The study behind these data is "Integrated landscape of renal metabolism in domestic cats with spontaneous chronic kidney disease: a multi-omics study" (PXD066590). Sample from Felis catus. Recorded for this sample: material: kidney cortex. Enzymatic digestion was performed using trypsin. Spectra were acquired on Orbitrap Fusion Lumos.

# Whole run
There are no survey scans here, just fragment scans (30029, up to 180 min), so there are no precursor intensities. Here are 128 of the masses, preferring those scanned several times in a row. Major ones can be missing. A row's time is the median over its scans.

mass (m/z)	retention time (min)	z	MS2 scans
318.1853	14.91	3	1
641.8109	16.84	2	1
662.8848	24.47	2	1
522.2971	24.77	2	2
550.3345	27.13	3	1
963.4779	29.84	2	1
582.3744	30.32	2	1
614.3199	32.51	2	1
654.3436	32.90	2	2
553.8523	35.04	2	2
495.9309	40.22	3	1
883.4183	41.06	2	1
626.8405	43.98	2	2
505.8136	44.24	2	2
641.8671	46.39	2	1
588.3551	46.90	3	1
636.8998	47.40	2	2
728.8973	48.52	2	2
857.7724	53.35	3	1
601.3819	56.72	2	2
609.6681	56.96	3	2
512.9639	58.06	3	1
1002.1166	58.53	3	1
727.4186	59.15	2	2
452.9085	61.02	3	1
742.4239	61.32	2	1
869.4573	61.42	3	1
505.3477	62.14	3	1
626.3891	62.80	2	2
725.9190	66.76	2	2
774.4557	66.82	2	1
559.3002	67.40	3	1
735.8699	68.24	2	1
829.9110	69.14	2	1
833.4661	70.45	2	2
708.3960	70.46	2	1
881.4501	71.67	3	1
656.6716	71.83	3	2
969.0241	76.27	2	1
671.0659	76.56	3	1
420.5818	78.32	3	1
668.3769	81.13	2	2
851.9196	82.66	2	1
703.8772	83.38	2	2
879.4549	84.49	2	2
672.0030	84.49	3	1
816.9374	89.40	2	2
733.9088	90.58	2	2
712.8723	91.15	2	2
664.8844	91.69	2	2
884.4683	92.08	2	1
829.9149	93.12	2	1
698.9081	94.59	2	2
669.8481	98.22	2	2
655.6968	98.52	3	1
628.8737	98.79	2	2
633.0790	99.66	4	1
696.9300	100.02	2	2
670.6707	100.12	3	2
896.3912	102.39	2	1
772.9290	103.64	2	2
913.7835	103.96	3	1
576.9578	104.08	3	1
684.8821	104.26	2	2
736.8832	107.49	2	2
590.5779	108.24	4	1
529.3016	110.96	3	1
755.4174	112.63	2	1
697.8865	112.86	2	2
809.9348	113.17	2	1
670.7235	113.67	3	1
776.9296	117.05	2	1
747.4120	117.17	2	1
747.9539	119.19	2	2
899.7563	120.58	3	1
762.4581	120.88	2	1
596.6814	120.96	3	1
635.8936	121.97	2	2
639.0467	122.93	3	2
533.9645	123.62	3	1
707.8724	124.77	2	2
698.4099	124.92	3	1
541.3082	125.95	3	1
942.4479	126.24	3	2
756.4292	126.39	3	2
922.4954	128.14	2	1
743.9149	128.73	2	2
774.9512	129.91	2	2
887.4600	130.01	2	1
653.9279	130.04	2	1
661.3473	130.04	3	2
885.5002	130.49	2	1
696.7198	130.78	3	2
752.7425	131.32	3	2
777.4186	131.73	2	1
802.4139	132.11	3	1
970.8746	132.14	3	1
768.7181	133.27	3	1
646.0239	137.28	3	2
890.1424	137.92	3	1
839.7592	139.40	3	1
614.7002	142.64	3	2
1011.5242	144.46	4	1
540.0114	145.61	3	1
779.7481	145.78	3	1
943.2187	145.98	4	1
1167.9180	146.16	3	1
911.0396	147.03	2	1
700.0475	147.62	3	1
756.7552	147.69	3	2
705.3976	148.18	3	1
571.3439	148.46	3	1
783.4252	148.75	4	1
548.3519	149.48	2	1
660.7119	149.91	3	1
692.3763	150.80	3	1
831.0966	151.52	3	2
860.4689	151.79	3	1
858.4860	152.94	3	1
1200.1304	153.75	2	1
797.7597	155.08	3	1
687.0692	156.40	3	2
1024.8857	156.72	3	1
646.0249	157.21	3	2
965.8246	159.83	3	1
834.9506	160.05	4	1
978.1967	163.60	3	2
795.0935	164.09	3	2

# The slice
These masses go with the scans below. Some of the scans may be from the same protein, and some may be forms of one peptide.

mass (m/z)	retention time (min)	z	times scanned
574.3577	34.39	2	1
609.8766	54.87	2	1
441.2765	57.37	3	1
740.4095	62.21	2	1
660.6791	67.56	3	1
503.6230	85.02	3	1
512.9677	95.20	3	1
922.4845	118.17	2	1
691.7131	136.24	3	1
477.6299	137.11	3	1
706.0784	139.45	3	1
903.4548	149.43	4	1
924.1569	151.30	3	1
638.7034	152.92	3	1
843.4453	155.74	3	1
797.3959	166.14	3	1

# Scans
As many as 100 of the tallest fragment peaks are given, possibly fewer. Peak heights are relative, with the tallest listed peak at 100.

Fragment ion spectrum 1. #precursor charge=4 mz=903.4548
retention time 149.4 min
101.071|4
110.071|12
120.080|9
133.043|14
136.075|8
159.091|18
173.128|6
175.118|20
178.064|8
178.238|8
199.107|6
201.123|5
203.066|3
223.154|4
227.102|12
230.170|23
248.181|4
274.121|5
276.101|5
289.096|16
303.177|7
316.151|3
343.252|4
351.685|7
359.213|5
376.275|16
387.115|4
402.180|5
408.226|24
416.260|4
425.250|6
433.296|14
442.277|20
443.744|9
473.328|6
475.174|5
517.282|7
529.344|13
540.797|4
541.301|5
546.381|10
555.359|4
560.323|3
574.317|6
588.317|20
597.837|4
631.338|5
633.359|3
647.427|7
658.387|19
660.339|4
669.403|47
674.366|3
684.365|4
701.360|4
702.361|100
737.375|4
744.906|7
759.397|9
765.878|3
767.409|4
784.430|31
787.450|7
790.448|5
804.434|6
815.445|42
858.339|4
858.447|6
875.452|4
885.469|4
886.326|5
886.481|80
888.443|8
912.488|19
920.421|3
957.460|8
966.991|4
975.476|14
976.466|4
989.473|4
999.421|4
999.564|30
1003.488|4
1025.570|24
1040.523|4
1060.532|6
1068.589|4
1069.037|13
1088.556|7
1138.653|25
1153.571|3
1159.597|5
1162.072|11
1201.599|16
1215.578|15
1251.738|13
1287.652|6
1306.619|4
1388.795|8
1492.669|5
Sequence: none found

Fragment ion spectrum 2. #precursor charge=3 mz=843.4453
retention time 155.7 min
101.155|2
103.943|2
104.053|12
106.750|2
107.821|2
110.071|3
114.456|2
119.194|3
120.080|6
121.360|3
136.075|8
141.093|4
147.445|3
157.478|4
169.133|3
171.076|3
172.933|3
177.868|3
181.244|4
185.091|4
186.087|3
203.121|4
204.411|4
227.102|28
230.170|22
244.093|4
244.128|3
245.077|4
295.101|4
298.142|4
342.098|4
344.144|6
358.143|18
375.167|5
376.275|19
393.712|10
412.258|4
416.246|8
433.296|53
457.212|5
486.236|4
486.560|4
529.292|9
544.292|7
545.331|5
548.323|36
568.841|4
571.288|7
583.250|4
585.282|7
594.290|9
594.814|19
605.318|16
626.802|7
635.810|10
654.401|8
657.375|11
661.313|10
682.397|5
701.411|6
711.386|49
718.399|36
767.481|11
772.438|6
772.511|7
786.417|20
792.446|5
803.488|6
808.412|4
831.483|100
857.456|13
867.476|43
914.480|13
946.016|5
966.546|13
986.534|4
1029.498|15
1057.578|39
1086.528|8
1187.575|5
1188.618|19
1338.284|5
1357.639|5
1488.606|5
Sequence: (+229.16)-DM(+15.99)IILPEMVGSMVGVYN(+0.98)GK(+229.16) - 0.99
Source protein: 40S ribosomal protein S15 (A0ABI8A1V5)
Matched peaks: 831.483 (b_5) | 433.296 (y_2) | 711.386 (y_4) | 867.476 (y_6) | 1057.578 (b_7) | 718.399 (b_4) | 548.323 (y_3) | 227.102 (int PE) | 230.170 (whole tag) | 1188.618 (b_8) | 376.275 (y_1) | 358.143 (int PEM) | 605.318 (b_3) | 966.546 (y_7) | 104.053 (immonium M) | 767.481 (b_5-CH4SO) | 136.075 (immonium Y) | 654.401 (b_4-CH4SO) | 803.488 (a_5) | 457.212 (int PEMV) | 375.167 (int MVGS) | 244.128 (int VGS)

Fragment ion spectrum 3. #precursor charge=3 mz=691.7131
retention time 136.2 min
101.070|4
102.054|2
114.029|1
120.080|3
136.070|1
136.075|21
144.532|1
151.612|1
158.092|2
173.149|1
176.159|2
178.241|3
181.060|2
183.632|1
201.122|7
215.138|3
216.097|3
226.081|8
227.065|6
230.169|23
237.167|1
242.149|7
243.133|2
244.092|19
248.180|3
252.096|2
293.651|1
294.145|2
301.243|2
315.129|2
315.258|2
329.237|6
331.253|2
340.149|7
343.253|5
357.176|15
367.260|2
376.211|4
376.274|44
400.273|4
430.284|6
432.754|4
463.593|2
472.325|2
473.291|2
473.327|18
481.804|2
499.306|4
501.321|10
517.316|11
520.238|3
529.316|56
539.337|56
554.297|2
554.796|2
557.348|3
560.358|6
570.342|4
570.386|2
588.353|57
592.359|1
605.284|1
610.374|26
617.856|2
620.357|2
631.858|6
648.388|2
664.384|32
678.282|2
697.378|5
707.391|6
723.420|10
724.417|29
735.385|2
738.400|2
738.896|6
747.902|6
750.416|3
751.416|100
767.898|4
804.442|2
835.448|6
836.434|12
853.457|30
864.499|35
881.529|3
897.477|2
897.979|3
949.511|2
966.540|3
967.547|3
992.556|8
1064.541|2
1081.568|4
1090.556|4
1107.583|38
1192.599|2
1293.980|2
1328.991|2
Sequence: (+229.16)-VTSAYLQDIENAYK(+229.16) - 0.99
Source protein: NADH dehydrogenase [ubiquinone] 1 alpha subcomplex subunit 10, mitochondrial (NDUFA10, A0ABI7X5N5)
Matched peaks: 751.416 (b_5) | 588.353 (b_4) | 539.337 (y_2) | 376.274 (y_1) | 1107.583 (b_8) | 864.499 (b_6) | 853.457 (y_5) | 724.417 (y_4) | 610.374 (y_3) | 230.169 (whole tag) | 136.075 (immonium Y) | 244.092 (int QD) | 357.176 (int LQD) | 836.434 (y_5-NH3) | 517.316 (b_3) | 723.420 (a_5) | 992.556 (b_7) | 242.149 (int LQ) | 329.237 (b_1) | 430.284 (b_2) | 560.358 (a_4) | 707.391 (y_4-NH3) | 835.448 (y_5-H2O) | 1081.568 (y_7) | 499.306 (b_3-H2O) | 1090.556 (b_8-NH3) | 101.070 (immonium Q) | 570.342 (b_4-H2O) | 967.547 (y_6 M+1) | 966.540 (y_6) | 216.097 (int QD-CO) | 520.238 (int YLQD) | 215.138 (int IE-CO) | 243.133 (int IE) | 301.243 (a_1) | 315.129 (int ENA) | 1064.541 (y_7-NH3) | 949.511 (y_6-NH3) | 102.054 (immonium E) | 1192.599 (y_8-NH3) | 592.359 (y_3-H2O)

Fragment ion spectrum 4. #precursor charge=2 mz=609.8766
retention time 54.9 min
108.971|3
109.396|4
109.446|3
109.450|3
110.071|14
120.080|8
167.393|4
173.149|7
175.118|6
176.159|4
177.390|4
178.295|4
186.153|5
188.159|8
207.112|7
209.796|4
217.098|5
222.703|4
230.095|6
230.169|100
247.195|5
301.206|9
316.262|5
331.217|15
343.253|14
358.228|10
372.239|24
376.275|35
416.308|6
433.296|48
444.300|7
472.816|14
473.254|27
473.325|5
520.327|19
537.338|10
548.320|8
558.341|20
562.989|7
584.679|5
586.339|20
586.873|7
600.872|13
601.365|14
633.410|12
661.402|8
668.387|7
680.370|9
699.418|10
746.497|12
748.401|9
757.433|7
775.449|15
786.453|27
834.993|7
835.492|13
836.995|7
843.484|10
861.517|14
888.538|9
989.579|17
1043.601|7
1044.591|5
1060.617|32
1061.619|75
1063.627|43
Sequence: (+229.16)-QDILSGK(+229.16) - 0.99
Source protein: Band 4.1-like protein 5 (EPB41L5, A0ABI7WS61)
Matched peaks: 230.169 (whole tag) | 433.296 (y_2) | 376.275 (y_1) | 786.453 (b_5) | 473.254 (b_2) | 558.341 (a_3) | 586.339 (b_3) | 520.327 (y_3) | 601.365 (precursor-NH3²⁺) | 861.517 (y_6) | 600.872 (precursor-H2O²⁺) | 633.410 (y_4) | 746.497 (y_5) | 358.228 (b_1) | 699.418 (b_4) | 843.484 (b_6)

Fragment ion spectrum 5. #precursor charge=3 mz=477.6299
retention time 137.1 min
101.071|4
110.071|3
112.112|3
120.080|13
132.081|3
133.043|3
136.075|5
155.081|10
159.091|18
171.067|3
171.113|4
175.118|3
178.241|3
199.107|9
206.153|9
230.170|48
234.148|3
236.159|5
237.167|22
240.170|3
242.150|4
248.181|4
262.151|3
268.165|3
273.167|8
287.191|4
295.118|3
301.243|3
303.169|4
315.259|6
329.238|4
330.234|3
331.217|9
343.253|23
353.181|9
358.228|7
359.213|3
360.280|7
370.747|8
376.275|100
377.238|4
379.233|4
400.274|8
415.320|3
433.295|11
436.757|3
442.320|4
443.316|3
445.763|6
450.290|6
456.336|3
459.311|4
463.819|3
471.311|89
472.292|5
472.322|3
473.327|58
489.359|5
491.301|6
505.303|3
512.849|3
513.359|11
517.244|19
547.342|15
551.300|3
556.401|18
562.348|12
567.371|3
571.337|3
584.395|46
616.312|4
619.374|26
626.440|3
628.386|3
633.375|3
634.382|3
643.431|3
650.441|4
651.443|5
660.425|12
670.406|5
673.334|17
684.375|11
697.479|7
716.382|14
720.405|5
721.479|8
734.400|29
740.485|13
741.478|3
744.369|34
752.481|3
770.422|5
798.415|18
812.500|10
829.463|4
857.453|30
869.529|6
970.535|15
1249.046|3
Sequence: (+229.16)-IQILDGWK(+229.16) - 0.99
Source protein: NAD(P)H dehydrogenase [quinone] 1 (NQO1, A0ABI7WB18)
Matched peaks: 376.275 (y_1) | 471.311 (b_2) | 230.170 (whole tag) | 584.395 (b_3) | 734.400 (y_4) | 619.374 (y_3) | 343.253 (b_1) | 556.401 (a_3) | 159.091 (immonium W) | 562.348 (y_2) | 812.500 (b_5) | 273.167 (y_2-NH3²⁺) | 697.479 (b_4) | 315.259 (a_1) | 869.529 (b_6) | 101.071 (immonium Q) | 443.316 (a_2) | 567.371 (b_3-NH3)

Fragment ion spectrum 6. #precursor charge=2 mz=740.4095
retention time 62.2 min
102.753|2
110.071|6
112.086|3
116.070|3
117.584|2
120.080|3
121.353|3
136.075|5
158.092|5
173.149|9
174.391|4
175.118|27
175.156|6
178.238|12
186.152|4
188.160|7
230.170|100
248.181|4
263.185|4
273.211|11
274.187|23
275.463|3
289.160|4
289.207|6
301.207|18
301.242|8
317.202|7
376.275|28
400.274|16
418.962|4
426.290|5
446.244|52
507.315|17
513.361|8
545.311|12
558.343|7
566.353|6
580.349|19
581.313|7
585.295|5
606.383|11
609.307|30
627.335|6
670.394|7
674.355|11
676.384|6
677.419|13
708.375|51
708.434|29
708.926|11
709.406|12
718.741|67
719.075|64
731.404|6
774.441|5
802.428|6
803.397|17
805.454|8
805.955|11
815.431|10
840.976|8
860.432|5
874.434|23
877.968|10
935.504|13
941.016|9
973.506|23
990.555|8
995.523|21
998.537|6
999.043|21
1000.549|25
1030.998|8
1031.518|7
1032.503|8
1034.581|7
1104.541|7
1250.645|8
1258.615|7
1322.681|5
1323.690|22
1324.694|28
Sequence: (+229.16)-SEVEEAVMK(+229.16) - 0.99
Source protein: NADP-dependent oxidoreductase domain-containing protein (AKR1C3, A0ABI7XTY8)
Matched peaks: 230.170 (whole tag) | 446.244 (b_2) | 376.275 (y_1) | 874.434 (b_6) | 973.506 (b_7) | 507.315 (y_2) | 803.397 (b_5) | 677.419 (y_4) | 935.504 (y_6) | 545.311 (b_3) | 674.355 (b_4) | 606.383 (y_3) | 1034.581 (y_7) | 1104.541 (b_8) | 317.202 (b_1) | 731.404 (precursor-H2O²⁺) | 289.207 (a_1)

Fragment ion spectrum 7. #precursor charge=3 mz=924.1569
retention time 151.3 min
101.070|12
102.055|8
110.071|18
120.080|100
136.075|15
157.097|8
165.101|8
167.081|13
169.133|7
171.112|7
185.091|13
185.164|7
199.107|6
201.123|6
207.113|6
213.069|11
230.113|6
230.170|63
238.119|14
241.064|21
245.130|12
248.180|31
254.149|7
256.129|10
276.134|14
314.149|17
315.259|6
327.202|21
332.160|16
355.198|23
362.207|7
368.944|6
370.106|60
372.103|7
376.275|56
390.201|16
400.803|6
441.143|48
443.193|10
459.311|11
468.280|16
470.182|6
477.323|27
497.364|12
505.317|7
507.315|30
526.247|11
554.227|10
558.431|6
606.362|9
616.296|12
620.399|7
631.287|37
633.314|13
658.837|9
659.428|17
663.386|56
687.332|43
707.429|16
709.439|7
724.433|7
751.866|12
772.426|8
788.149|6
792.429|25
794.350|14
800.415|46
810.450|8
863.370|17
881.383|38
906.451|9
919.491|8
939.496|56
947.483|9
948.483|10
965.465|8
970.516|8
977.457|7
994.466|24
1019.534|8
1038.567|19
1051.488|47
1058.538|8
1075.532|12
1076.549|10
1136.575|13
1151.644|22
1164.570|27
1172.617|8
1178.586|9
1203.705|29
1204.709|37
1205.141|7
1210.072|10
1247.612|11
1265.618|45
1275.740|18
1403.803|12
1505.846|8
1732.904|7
Sequence: (+229.16)-DGNDYSLGLTPTGVLVFEGETK(+229.16) - 0.99
Source protein: Band 4.1-like protein 5 (EPB41L5, A0ABI7WS61)
Matched peaks: 120.080 (immonium F) | 230.170 (whole tag) | 939.496 (y_6) | 663.386 (y_4) | 376.275 (y_1) | 1051.488 (b_8) | 1265.618 (b_10) | 881.383 (b_6) | 631.287 (b_4) | 477.323 (y_2) | 1164.570 (b_9) | 792.429 (y_5) | 994.466 (b_7) | 355.198 (int PTGV) | 1151.644 (y_8) | 1038.567 (y_7) | 863.370 (b_6-H2O) | 468.280 (int PTGVL) | 136.075 (immonium Y) | 794.350 (b_5) | 238.119 (int PTG-H2O) | 1136.575 (a_9) | 459.311 (y_2-H2O) | 1247.612 (b_10-H2O) | 256.129 (int PTG) | 606.362 (y_3) | 102.055 (immonium E) | 1505.846 (y_12) | 1732.904 (b_15)

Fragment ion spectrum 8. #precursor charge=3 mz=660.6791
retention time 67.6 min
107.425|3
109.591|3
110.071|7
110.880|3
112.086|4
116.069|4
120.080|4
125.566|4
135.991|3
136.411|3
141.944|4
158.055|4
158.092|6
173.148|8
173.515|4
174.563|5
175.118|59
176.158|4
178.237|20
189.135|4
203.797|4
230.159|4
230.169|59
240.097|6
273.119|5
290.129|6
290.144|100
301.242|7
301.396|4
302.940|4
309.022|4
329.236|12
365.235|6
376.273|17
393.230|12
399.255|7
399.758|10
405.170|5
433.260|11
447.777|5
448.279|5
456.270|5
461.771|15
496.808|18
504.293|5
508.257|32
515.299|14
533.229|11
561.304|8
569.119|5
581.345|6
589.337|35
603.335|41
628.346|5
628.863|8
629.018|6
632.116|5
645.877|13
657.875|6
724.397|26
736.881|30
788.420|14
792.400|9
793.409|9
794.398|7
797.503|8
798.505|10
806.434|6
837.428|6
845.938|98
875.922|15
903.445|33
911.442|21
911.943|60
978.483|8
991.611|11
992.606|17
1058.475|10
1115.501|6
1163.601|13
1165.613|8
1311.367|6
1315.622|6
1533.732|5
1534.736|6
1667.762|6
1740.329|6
Sequence: (+229.16)-YDK(+229.16)GPWLEQDDR - 0.99
Source protein: NADH dehydrogenase [ubiquinone] 1 alpha subcomplex subunit 10, mitochondrial (NDUFA10, A0ABI7X5N5)
Matched peaks: 290.144 (y_2) | 845.938 (b_10²⁺) | 175.118 (y_1) | 230.169 (whole tag) | 603.335 (b_6²⁺) | 903.445 (b_11²⁺) | 508.257 (b_2) | 736.881 (y_10²⁺) | 724.397 (b_8²⁺) | 461.771 (b_4²⁺) | 788.420 (b_9²⁺) | 393.230 (b_1) | 533.229 (y_4) | 433.260 (b_3²⁺) | 1058.475 (y_8) | 794.398 (y_11²⁺) | 158.092 (y_1-NH3) | 1115.501 (y_9) | 837.428 (b_10-NH3²⁺) | 365.235 (a_1) | 405.170 (y_3) | 273.119 (y_2-NH3) | 112.086 (immonium R-NH3)

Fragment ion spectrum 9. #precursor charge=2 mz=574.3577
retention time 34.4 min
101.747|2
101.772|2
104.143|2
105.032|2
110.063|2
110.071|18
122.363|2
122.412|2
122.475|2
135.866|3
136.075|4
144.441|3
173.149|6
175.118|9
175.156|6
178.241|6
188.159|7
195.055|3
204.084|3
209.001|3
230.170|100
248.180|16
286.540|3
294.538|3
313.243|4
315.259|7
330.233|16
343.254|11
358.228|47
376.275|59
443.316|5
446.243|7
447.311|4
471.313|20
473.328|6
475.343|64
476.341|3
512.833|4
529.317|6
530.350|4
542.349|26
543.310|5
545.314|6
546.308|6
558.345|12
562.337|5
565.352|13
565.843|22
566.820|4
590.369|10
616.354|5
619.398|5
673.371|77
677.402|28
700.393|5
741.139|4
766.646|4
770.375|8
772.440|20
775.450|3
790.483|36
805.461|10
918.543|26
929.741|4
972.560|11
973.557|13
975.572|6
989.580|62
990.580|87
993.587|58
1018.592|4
Sequence: no reliable match

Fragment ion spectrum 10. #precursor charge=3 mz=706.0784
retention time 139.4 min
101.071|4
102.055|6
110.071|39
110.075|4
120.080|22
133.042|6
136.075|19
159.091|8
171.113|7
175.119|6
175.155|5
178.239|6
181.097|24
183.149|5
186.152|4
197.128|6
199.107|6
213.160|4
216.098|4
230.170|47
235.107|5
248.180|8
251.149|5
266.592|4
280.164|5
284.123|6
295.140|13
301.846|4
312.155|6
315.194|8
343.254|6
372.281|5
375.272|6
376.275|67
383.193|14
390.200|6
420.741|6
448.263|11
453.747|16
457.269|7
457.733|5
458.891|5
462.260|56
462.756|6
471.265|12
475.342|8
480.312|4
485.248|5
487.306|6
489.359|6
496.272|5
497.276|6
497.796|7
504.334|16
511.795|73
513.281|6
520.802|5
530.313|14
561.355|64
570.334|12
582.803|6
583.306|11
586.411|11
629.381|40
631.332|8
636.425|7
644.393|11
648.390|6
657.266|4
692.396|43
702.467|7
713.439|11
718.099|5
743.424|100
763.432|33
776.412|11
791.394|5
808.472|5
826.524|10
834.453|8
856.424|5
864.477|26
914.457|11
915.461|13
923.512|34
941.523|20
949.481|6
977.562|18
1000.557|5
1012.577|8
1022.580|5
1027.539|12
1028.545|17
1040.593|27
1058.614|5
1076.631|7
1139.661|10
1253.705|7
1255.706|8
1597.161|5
Sequence: (+229.16)-VNSVNPTVVLTAMGQK(+229.16) - 0.99
Source protein: Carbonyl reductase [NADPH] 2-like (A0ABI7Y459)
Matched peaks: 743.424 (b_5) | 376.275 (y_1) | 561.355 (y_3) | 230.170 (whole tag) | 692.396 (y_4) | 629.381 (b_4) | 923.512 (b_7-H2O) | 763.432 (y_5) | 1040.593 (b_8) | 864.477 (y_6) | 181.097 (int PT-H2O) | 941.523 (b_7) | 977.562 (y_7) | 504.334 (y_2) | 530.313 (b_3) | 1139.661 (b_9) | 1076.631 (y_8) | 171.113 (int PT-CO) | 199.107 (int PT) | 487.306 (y_2-NH3) | 1022.580 (b_8-H2O) | 1058.614 (y_8-H2O) | 213.160 (int VL) | 101.071 (immonium Q)

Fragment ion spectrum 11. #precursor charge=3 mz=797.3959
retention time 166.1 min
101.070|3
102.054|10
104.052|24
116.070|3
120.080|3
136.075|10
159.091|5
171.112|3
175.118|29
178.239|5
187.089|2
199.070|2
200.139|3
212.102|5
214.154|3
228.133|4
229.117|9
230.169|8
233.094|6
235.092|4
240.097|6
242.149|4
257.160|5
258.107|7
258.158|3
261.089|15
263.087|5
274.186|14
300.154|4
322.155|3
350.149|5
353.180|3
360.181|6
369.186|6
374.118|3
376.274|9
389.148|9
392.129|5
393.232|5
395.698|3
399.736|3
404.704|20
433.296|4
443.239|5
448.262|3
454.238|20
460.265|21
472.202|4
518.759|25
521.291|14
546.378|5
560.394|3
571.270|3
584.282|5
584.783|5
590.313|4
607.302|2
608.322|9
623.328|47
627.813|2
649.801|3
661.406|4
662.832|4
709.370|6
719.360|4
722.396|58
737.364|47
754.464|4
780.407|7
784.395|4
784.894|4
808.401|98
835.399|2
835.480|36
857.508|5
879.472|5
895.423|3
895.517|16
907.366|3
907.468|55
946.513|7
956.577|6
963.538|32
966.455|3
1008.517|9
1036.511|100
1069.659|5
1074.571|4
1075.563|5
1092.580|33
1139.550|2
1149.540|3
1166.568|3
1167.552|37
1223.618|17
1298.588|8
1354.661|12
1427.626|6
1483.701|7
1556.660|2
Sequence: (+229.16)-YQSEAVEMMEQIVYWVR - 0.99
Source protein: N-acylglucosamine 2-epimerase (RENBP, A0ABI7VT83)
Matched peaks: 1036.511 (b_7) | 808.401 (b_5) | 722.396 (y_5) | 907.468 (b_6) | 623.328 (y_4) | 737.364 (b_4) | 1167.552 (b_8) | 835.480 (y_6) | 1092.580 (y_8) | 963.538 (y_7) | 175.118 (y_1) | 104.052 (immonium M) | 460.265 (y_3) | 1223.618 (y_9) | 261.089 (int EM) | 274.186 (y_2) | 521.291 (b_2) | 1354.661 (y_10) | 136.075 (immonium Y) | 102.054 (immonium E) | 229.117 (int VE) | 389.148 (int MEQ) | 1008.517 (a_7) | 608.322 (b_3) | 230.169 (whole tag) | 1298.588 (b_9) | 258.107 (int EQ) | 780.407 (a_5) | 1483.701 (y_11) | 946.513 (y_7-NH3) | 240.097 (int EQ-H2O) | 709.370 (a_4) | 233.094 (int EM-CO) | 1427.626 (b_10) | 393.232 (b_1) | 350.149 (int YW) | 879.472 (a_6) | 257.160 (y_2-NH3) | 443.239 (y_3-NH3) | 263.087 (int MM) | 392.129 (int EMM) | 159.091 (immonium W) | 242.149 (int QI) | 235.092 (int MM-CO) | 590.313 (b_3-H2O) | 300.154 (int EAV) | 719.360 (b_4-H2O) | 1074.571 (y_8-H2O) | 214.154 (int QI-CO) | 101.070 (immonium Q) | 171.112 (int AV) | 374.118 (int EMM-H2O) | 322.155 (int YW-CO) | 1149.540 (b_8-H2O) | 1139.550 (a_8)

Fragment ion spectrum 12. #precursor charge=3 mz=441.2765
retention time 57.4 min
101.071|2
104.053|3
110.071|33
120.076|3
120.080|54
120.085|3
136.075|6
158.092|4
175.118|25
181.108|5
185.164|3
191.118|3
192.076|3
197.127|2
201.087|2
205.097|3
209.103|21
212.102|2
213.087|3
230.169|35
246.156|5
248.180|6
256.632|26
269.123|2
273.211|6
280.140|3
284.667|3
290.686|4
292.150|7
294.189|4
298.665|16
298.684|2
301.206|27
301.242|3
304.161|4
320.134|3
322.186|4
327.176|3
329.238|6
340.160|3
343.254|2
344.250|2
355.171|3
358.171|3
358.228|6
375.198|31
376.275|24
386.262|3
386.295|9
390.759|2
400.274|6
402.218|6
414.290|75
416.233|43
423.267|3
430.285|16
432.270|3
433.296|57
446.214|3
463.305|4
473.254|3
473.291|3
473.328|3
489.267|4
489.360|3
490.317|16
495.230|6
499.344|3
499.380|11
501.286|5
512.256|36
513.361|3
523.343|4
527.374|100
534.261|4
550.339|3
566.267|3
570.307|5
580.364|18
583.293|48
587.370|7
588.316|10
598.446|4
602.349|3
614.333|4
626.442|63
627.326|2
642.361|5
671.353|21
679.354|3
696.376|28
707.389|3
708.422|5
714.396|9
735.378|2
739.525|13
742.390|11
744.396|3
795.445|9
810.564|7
Sequence: (+229.16)-ALIVLAHAER - 0.99
Source protein: NAD(P)H dehydrogenase [quinone] 1 (NQO1, A0ABI7WB18)
Matched peaks: 527.374 (b_3) | 414.290 (b_2) | 626.442 (b_4) | 583.293 (y_5) | 512.256 (y_4) | 230.169 (whole tag) | 110.071 (immonium H) | 375.198 (y_3) | 696.376 (y_6) | 301.206 (b_1) | 256.632 (y_4²⁺) | 175.118 (y_1) | 209.103 (int AH) | 739.525 (b_5) | 499.380 (a_3) | 795.445 (y_7) | 386.295 (a_2) | 292.150 (y_5²⁺) | 810.564 (b_6) | 273.211 (a_1) | 495.230 (y_4-NH3) | 181.108 (int AH-CO) | 304.161 (y_2) | 598.446 (a_4) | 158.092 (y_1-NH3) | 322.186 (int LAH) | 358.171 (y_3-NH3) | 280.140 (int AHA) | 566.267 (y_5-NH3) | 679.354 (y_6-NH3) | 201.087 (int AE)

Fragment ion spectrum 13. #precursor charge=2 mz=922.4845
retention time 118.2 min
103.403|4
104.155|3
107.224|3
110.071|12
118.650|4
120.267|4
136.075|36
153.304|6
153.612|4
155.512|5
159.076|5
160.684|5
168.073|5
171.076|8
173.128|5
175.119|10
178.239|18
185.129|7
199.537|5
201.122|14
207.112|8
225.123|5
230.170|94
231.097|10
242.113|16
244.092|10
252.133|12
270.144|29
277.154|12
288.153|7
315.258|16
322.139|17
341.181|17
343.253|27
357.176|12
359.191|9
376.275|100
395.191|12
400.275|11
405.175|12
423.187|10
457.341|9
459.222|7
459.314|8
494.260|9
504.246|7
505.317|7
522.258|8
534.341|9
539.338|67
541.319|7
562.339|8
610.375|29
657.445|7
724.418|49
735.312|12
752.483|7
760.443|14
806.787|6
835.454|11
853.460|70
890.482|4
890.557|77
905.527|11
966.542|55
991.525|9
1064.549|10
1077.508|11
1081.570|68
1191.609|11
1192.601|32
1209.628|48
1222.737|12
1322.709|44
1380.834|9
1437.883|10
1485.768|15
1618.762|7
Compared with scan 3, the neutral mass is about 229.16 Da lighter. Shared peaks include that scan's y_1, y_2, y_3, y_4, y_5, y_6 and y_7. Moved by the same mass: that scan's b_2 to 201.122, b_3 to 288.153, b_4 to 359.191, b_5 to 522.258.
Sequence: VTSAYLQDIENAYK(+229.16) - 0.99
Source protein: NADH dehydrogenase [ubiquinone] 1 alpha subcomplex subunit 10, mitochondrial (NDUFA10, A0ABI7X5N5)
Matched peaks: 376.275 (y_1) | 230.170 (whole tag) | 853.460 (y_5) | 1081.570 (y_7) | 539.338 (y_2) | 966.542 (y_6) | 724.418 (y_4) | 1209.628 (y_8) | 1322.709 (y_9) | 136.075 (immonium Y) | 1192.601 (y_8-NH3) | 610.375 (y_3) | 270.144 (b_3-H2O) | 322.139 (int SAY) | 341.181 (b_4-H2O) | 1485.768 (y_10) | 201.122 (b_2) | 357.176 (int LQD) | 277.154 (int YL) | 835.454 (y_5-H2O) | 1191.609 (y_8-H2O) | 244.092 (int QD) | 1064.549 (y_7-NH3) | 423.187 (int TSAY) | 359.191 (b_4) | 494.260 (a_5) | 522.258 (b_5) | 504.246 (b_5-H2O) | 288.153 (b_3) | 173.128 (a_2) | 159.076 (int SA)

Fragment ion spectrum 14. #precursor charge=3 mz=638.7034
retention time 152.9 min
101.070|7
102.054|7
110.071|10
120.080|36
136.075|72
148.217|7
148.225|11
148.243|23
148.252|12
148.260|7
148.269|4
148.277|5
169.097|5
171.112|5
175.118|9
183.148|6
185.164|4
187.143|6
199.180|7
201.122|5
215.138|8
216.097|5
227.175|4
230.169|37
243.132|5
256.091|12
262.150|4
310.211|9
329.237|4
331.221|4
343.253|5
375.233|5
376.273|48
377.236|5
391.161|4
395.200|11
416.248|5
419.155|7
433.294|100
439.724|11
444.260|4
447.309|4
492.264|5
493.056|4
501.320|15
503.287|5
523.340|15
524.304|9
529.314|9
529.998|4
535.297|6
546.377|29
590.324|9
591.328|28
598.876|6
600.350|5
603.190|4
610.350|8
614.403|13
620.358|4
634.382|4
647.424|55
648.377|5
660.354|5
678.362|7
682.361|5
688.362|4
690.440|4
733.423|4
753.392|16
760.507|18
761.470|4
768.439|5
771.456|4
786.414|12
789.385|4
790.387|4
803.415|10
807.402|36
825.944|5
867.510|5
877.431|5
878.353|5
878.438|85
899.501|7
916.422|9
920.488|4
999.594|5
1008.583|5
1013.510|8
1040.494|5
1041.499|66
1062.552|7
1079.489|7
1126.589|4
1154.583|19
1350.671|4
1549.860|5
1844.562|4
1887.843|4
Sequence: (+229.16)-DFVSEAYLLTLGK(+229.16) - 0.50; (+229.16)-DFVSEAYLITLGK(+229.16) - 0.50
The sequence fits with Ile and with Leu.
Source protein: Cytoplasmic FMR1-interacting protein (CYFIP1, M3WIC1)
Matched peaks, assuming the first: 433.294 (y_2) | 878.438 (b_6) | 136.075 (immonium Y) | 1041.499 (b_7) | 647.424 (y_4) | 376.273 (y_1) | 230.169 (whole tag) | 807.402 (b_5) | 120.080 (immonium F) | 546.377 (y_3) | 591.328 (b_3) | 1154.583 (b_8) | 760.507 (y_5) | 215.138 (int LT) | 610.350 (y_9-NH3²⁺) | 1013.510 (a_7) | 199.180 (int LL-CO) | 678.362 (b_4) | 102.054 (immonium E) | 187.143 (int LT-CO) | 492.264 (b_2) | 171.112 (int LG) | 660.354 (b_4-H2O) | 790.387 (b_5-H2O M+1) | 789.385 (b_5-H2O) | 227.175 (int LL) | 1126.589 (a_8)

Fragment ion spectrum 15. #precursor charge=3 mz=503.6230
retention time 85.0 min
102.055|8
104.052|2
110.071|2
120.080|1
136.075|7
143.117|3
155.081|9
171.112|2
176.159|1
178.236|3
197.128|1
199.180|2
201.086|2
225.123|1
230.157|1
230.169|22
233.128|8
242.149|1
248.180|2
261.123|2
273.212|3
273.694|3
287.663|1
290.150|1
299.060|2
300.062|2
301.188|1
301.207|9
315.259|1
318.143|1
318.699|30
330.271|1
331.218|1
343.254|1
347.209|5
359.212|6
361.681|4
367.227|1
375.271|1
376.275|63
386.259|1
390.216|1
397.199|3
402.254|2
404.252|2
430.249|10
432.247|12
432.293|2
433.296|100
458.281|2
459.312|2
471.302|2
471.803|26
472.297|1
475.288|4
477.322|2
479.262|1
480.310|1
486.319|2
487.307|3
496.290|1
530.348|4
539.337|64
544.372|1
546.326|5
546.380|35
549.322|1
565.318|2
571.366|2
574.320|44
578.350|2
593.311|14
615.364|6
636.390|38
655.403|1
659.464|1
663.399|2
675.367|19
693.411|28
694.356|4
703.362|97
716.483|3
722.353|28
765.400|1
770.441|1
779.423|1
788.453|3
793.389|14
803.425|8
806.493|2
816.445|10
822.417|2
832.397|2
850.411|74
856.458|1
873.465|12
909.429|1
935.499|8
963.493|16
Sequence: (+229.16)-AMAAELGPYK(+229.16) - 0.99
Source protein: Carbonyl reductase [NADPH] 2-like (A0ABI7Y459)
Matched peaks: 703.362 (b_5) | 539.337 (y_2) | 376.275 (y_1) | 574.320 (b_4) | 636.390 (y_3) | 318.699 (y_3²⁺) | 693.411 (y_4) | 230.169 (whole tag) | 675.367 (a_5) | 432.247 (b_2) | 873.465 (b_7) | 816.445 (b_6) | 155.081 (int GP) | 301.207 (b_1) | 102.055 (immonium E) | 233.128 (int PY-CO) | 136.075 (immonium Y) | 546.326 (a_4) | 347.209 (y_4²⁺) | 475.288 (a_3) | 143.117 (int LG-CO) | 788.453 (a_6) | 273.212 (a_1) | 404.252 (a_2) | 806.493 (y_5) | 171.112 (int LG) | 104.052 (immonium M) | 201.086 (int AE) | 261.123 (int PY) | 318.143 (int GPY)
Probable second peptide in the scan: (+229.16)-EAYEAGLIGK(+229.16) (3+), giving 430.249 (b_2) | 433.296 (y_2) | 546.380 (y_3) | 593.311 (b_3) | 659.464 (y_4) | 716.483 (y_5) | 722.353 (b_4) | 793.389 (b_5) | 850.411 (b_6) | 963.493 (b_7)

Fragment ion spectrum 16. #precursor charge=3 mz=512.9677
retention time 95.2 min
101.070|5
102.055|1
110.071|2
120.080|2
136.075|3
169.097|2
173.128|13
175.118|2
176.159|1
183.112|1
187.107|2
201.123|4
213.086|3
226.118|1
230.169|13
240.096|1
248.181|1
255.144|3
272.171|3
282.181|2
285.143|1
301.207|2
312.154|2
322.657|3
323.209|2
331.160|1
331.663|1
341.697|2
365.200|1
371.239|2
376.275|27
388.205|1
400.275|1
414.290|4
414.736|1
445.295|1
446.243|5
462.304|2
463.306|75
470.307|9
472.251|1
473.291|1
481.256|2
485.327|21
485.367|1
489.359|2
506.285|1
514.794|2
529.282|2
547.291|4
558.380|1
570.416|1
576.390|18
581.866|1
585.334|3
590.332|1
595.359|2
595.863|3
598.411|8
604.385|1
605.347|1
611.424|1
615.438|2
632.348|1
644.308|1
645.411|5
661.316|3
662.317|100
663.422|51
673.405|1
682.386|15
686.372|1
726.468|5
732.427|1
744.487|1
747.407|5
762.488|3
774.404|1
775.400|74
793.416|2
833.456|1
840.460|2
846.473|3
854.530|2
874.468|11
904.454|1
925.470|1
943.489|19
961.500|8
Sequence: (+229.16)-TDTDLVSLSK(+229.16) - 0.99
Source protein: Carbonyl reductase [NADPH] 2-like (A0ABI7Y459)
Matched peaks: 662.317 (b_4) | 463.306 (y_2) | 775.400 (b_5) | 663.422 (y_4) | 376.275 (y_1) | 943.489 (b_7-H2O) | 576.390 (y_3) | 173.128 (int SL-CO) | 230.169 (whole tag) | 874.468 (b_6) | 961.500 (b_7) | 645.411 (y_4-H2O) | 446.243 (b_2) | 747.407 (a_5) | 201.123 (int SL) | 547.291 (b_3) | 762.488 (y_5) | 846.473 (a_6) | 323.209 (y_4-H2O²⁺) | 169.097 (int VS-H2O) | 187.107 (int VS) | 529.282 (b_3-H2O) | 445.295 (y_2-H2O) | 644.308 (b_4-H2O) | 558.380 (y_3-H2O) | 183.112 (int SL-H2O)

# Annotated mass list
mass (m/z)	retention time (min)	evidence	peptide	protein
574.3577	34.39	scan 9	unassigned	-
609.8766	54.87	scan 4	(+229.16)-QDILSGK(+229.16)	EPB41L5
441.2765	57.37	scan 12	(+229.16)-ALIVLAHAER	NQO1
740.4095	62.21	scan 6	(+229.16)-SEVEEAVMK(+229.16)	AKR1C3
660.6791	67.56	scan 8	(+229.16)-YDK(+229.16)GPWLEQDDR	NDUFA10
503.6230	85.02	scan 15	(+229.16)-AMAAELGPYK(+229.16)	Carbonyl reductase [NADPH] 2-like (A0ABI7Y459)
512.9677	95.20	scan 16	(+229.16)-TDTDLVSLSK(+229.16)	Carbonyl reductase [NADPH] 2-like (A0ABI7Y459)
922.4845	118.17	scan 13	VTSAYLQDIENAYK(+229.16)	NDUFA10
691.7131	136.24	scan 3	(+229.16)-VTSAYLQDIENAYK(+229.16)	NDUFA10
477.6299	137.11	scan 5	(+229.16)-IQILDGWK(+229.16)	NQO1
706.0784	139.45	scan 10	(+229.16)-VNSVNPTVVLTAMGQK(+229.16)	Carbonyl reductase [NADPH] 2-like (A0ABI7Y459)
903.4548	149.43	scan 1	unassigned	-
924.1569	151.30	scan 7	(+229.16)-DGNDYSLGLTPTGVLVFEGETK(+229.16)	EPB41L5
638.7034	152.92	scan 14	(+229.16)-DFVSEAYLLTLGK(+229.16) (I or L uncertain)	CYFIP1
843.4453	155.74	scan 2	(+229.16)-DM(+15.99)IILPEMVGSMVGVYN(+0.98)GK(+229.16)	40S ribosomal protein S15 (A0ABI8A1V5)
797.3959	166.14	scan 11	(+229.16)-YQSEAVEMMEQIVYWVR	RENBP

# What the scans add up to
- Scans 3, 8 and 13: 2 peptides of NADH dehydrogenase [ubiquinone] 1 alpha subcomplex subunit 10, mitochondrial (NDUFA10, A0ABI7X5N5). These scans cover residues 229-242 and 278-289 of its 455 residues.
- Scans 4 and 7: 2 peptides of Band 4.1-like protein 5 (EPB41L5, A0ABI7WS61). These scans cover residues 145-151 and 241-262 of its 505 residues.
- Scans 5 and 12: 2 peptides of NAD(P)H dehydrogenase [quinone] 1 (NQO1, A0ABI7WB18). These scans cover residues 6-15 and 202-209 of its 274 residues.
- Scans 10, 15 and 16: 3 peptides of Carbonyl reductase [NADPH] 2-like (A0ABI7Y459). These scans cover residues 110-119, 232-241 and 244-259 of its 314 residues.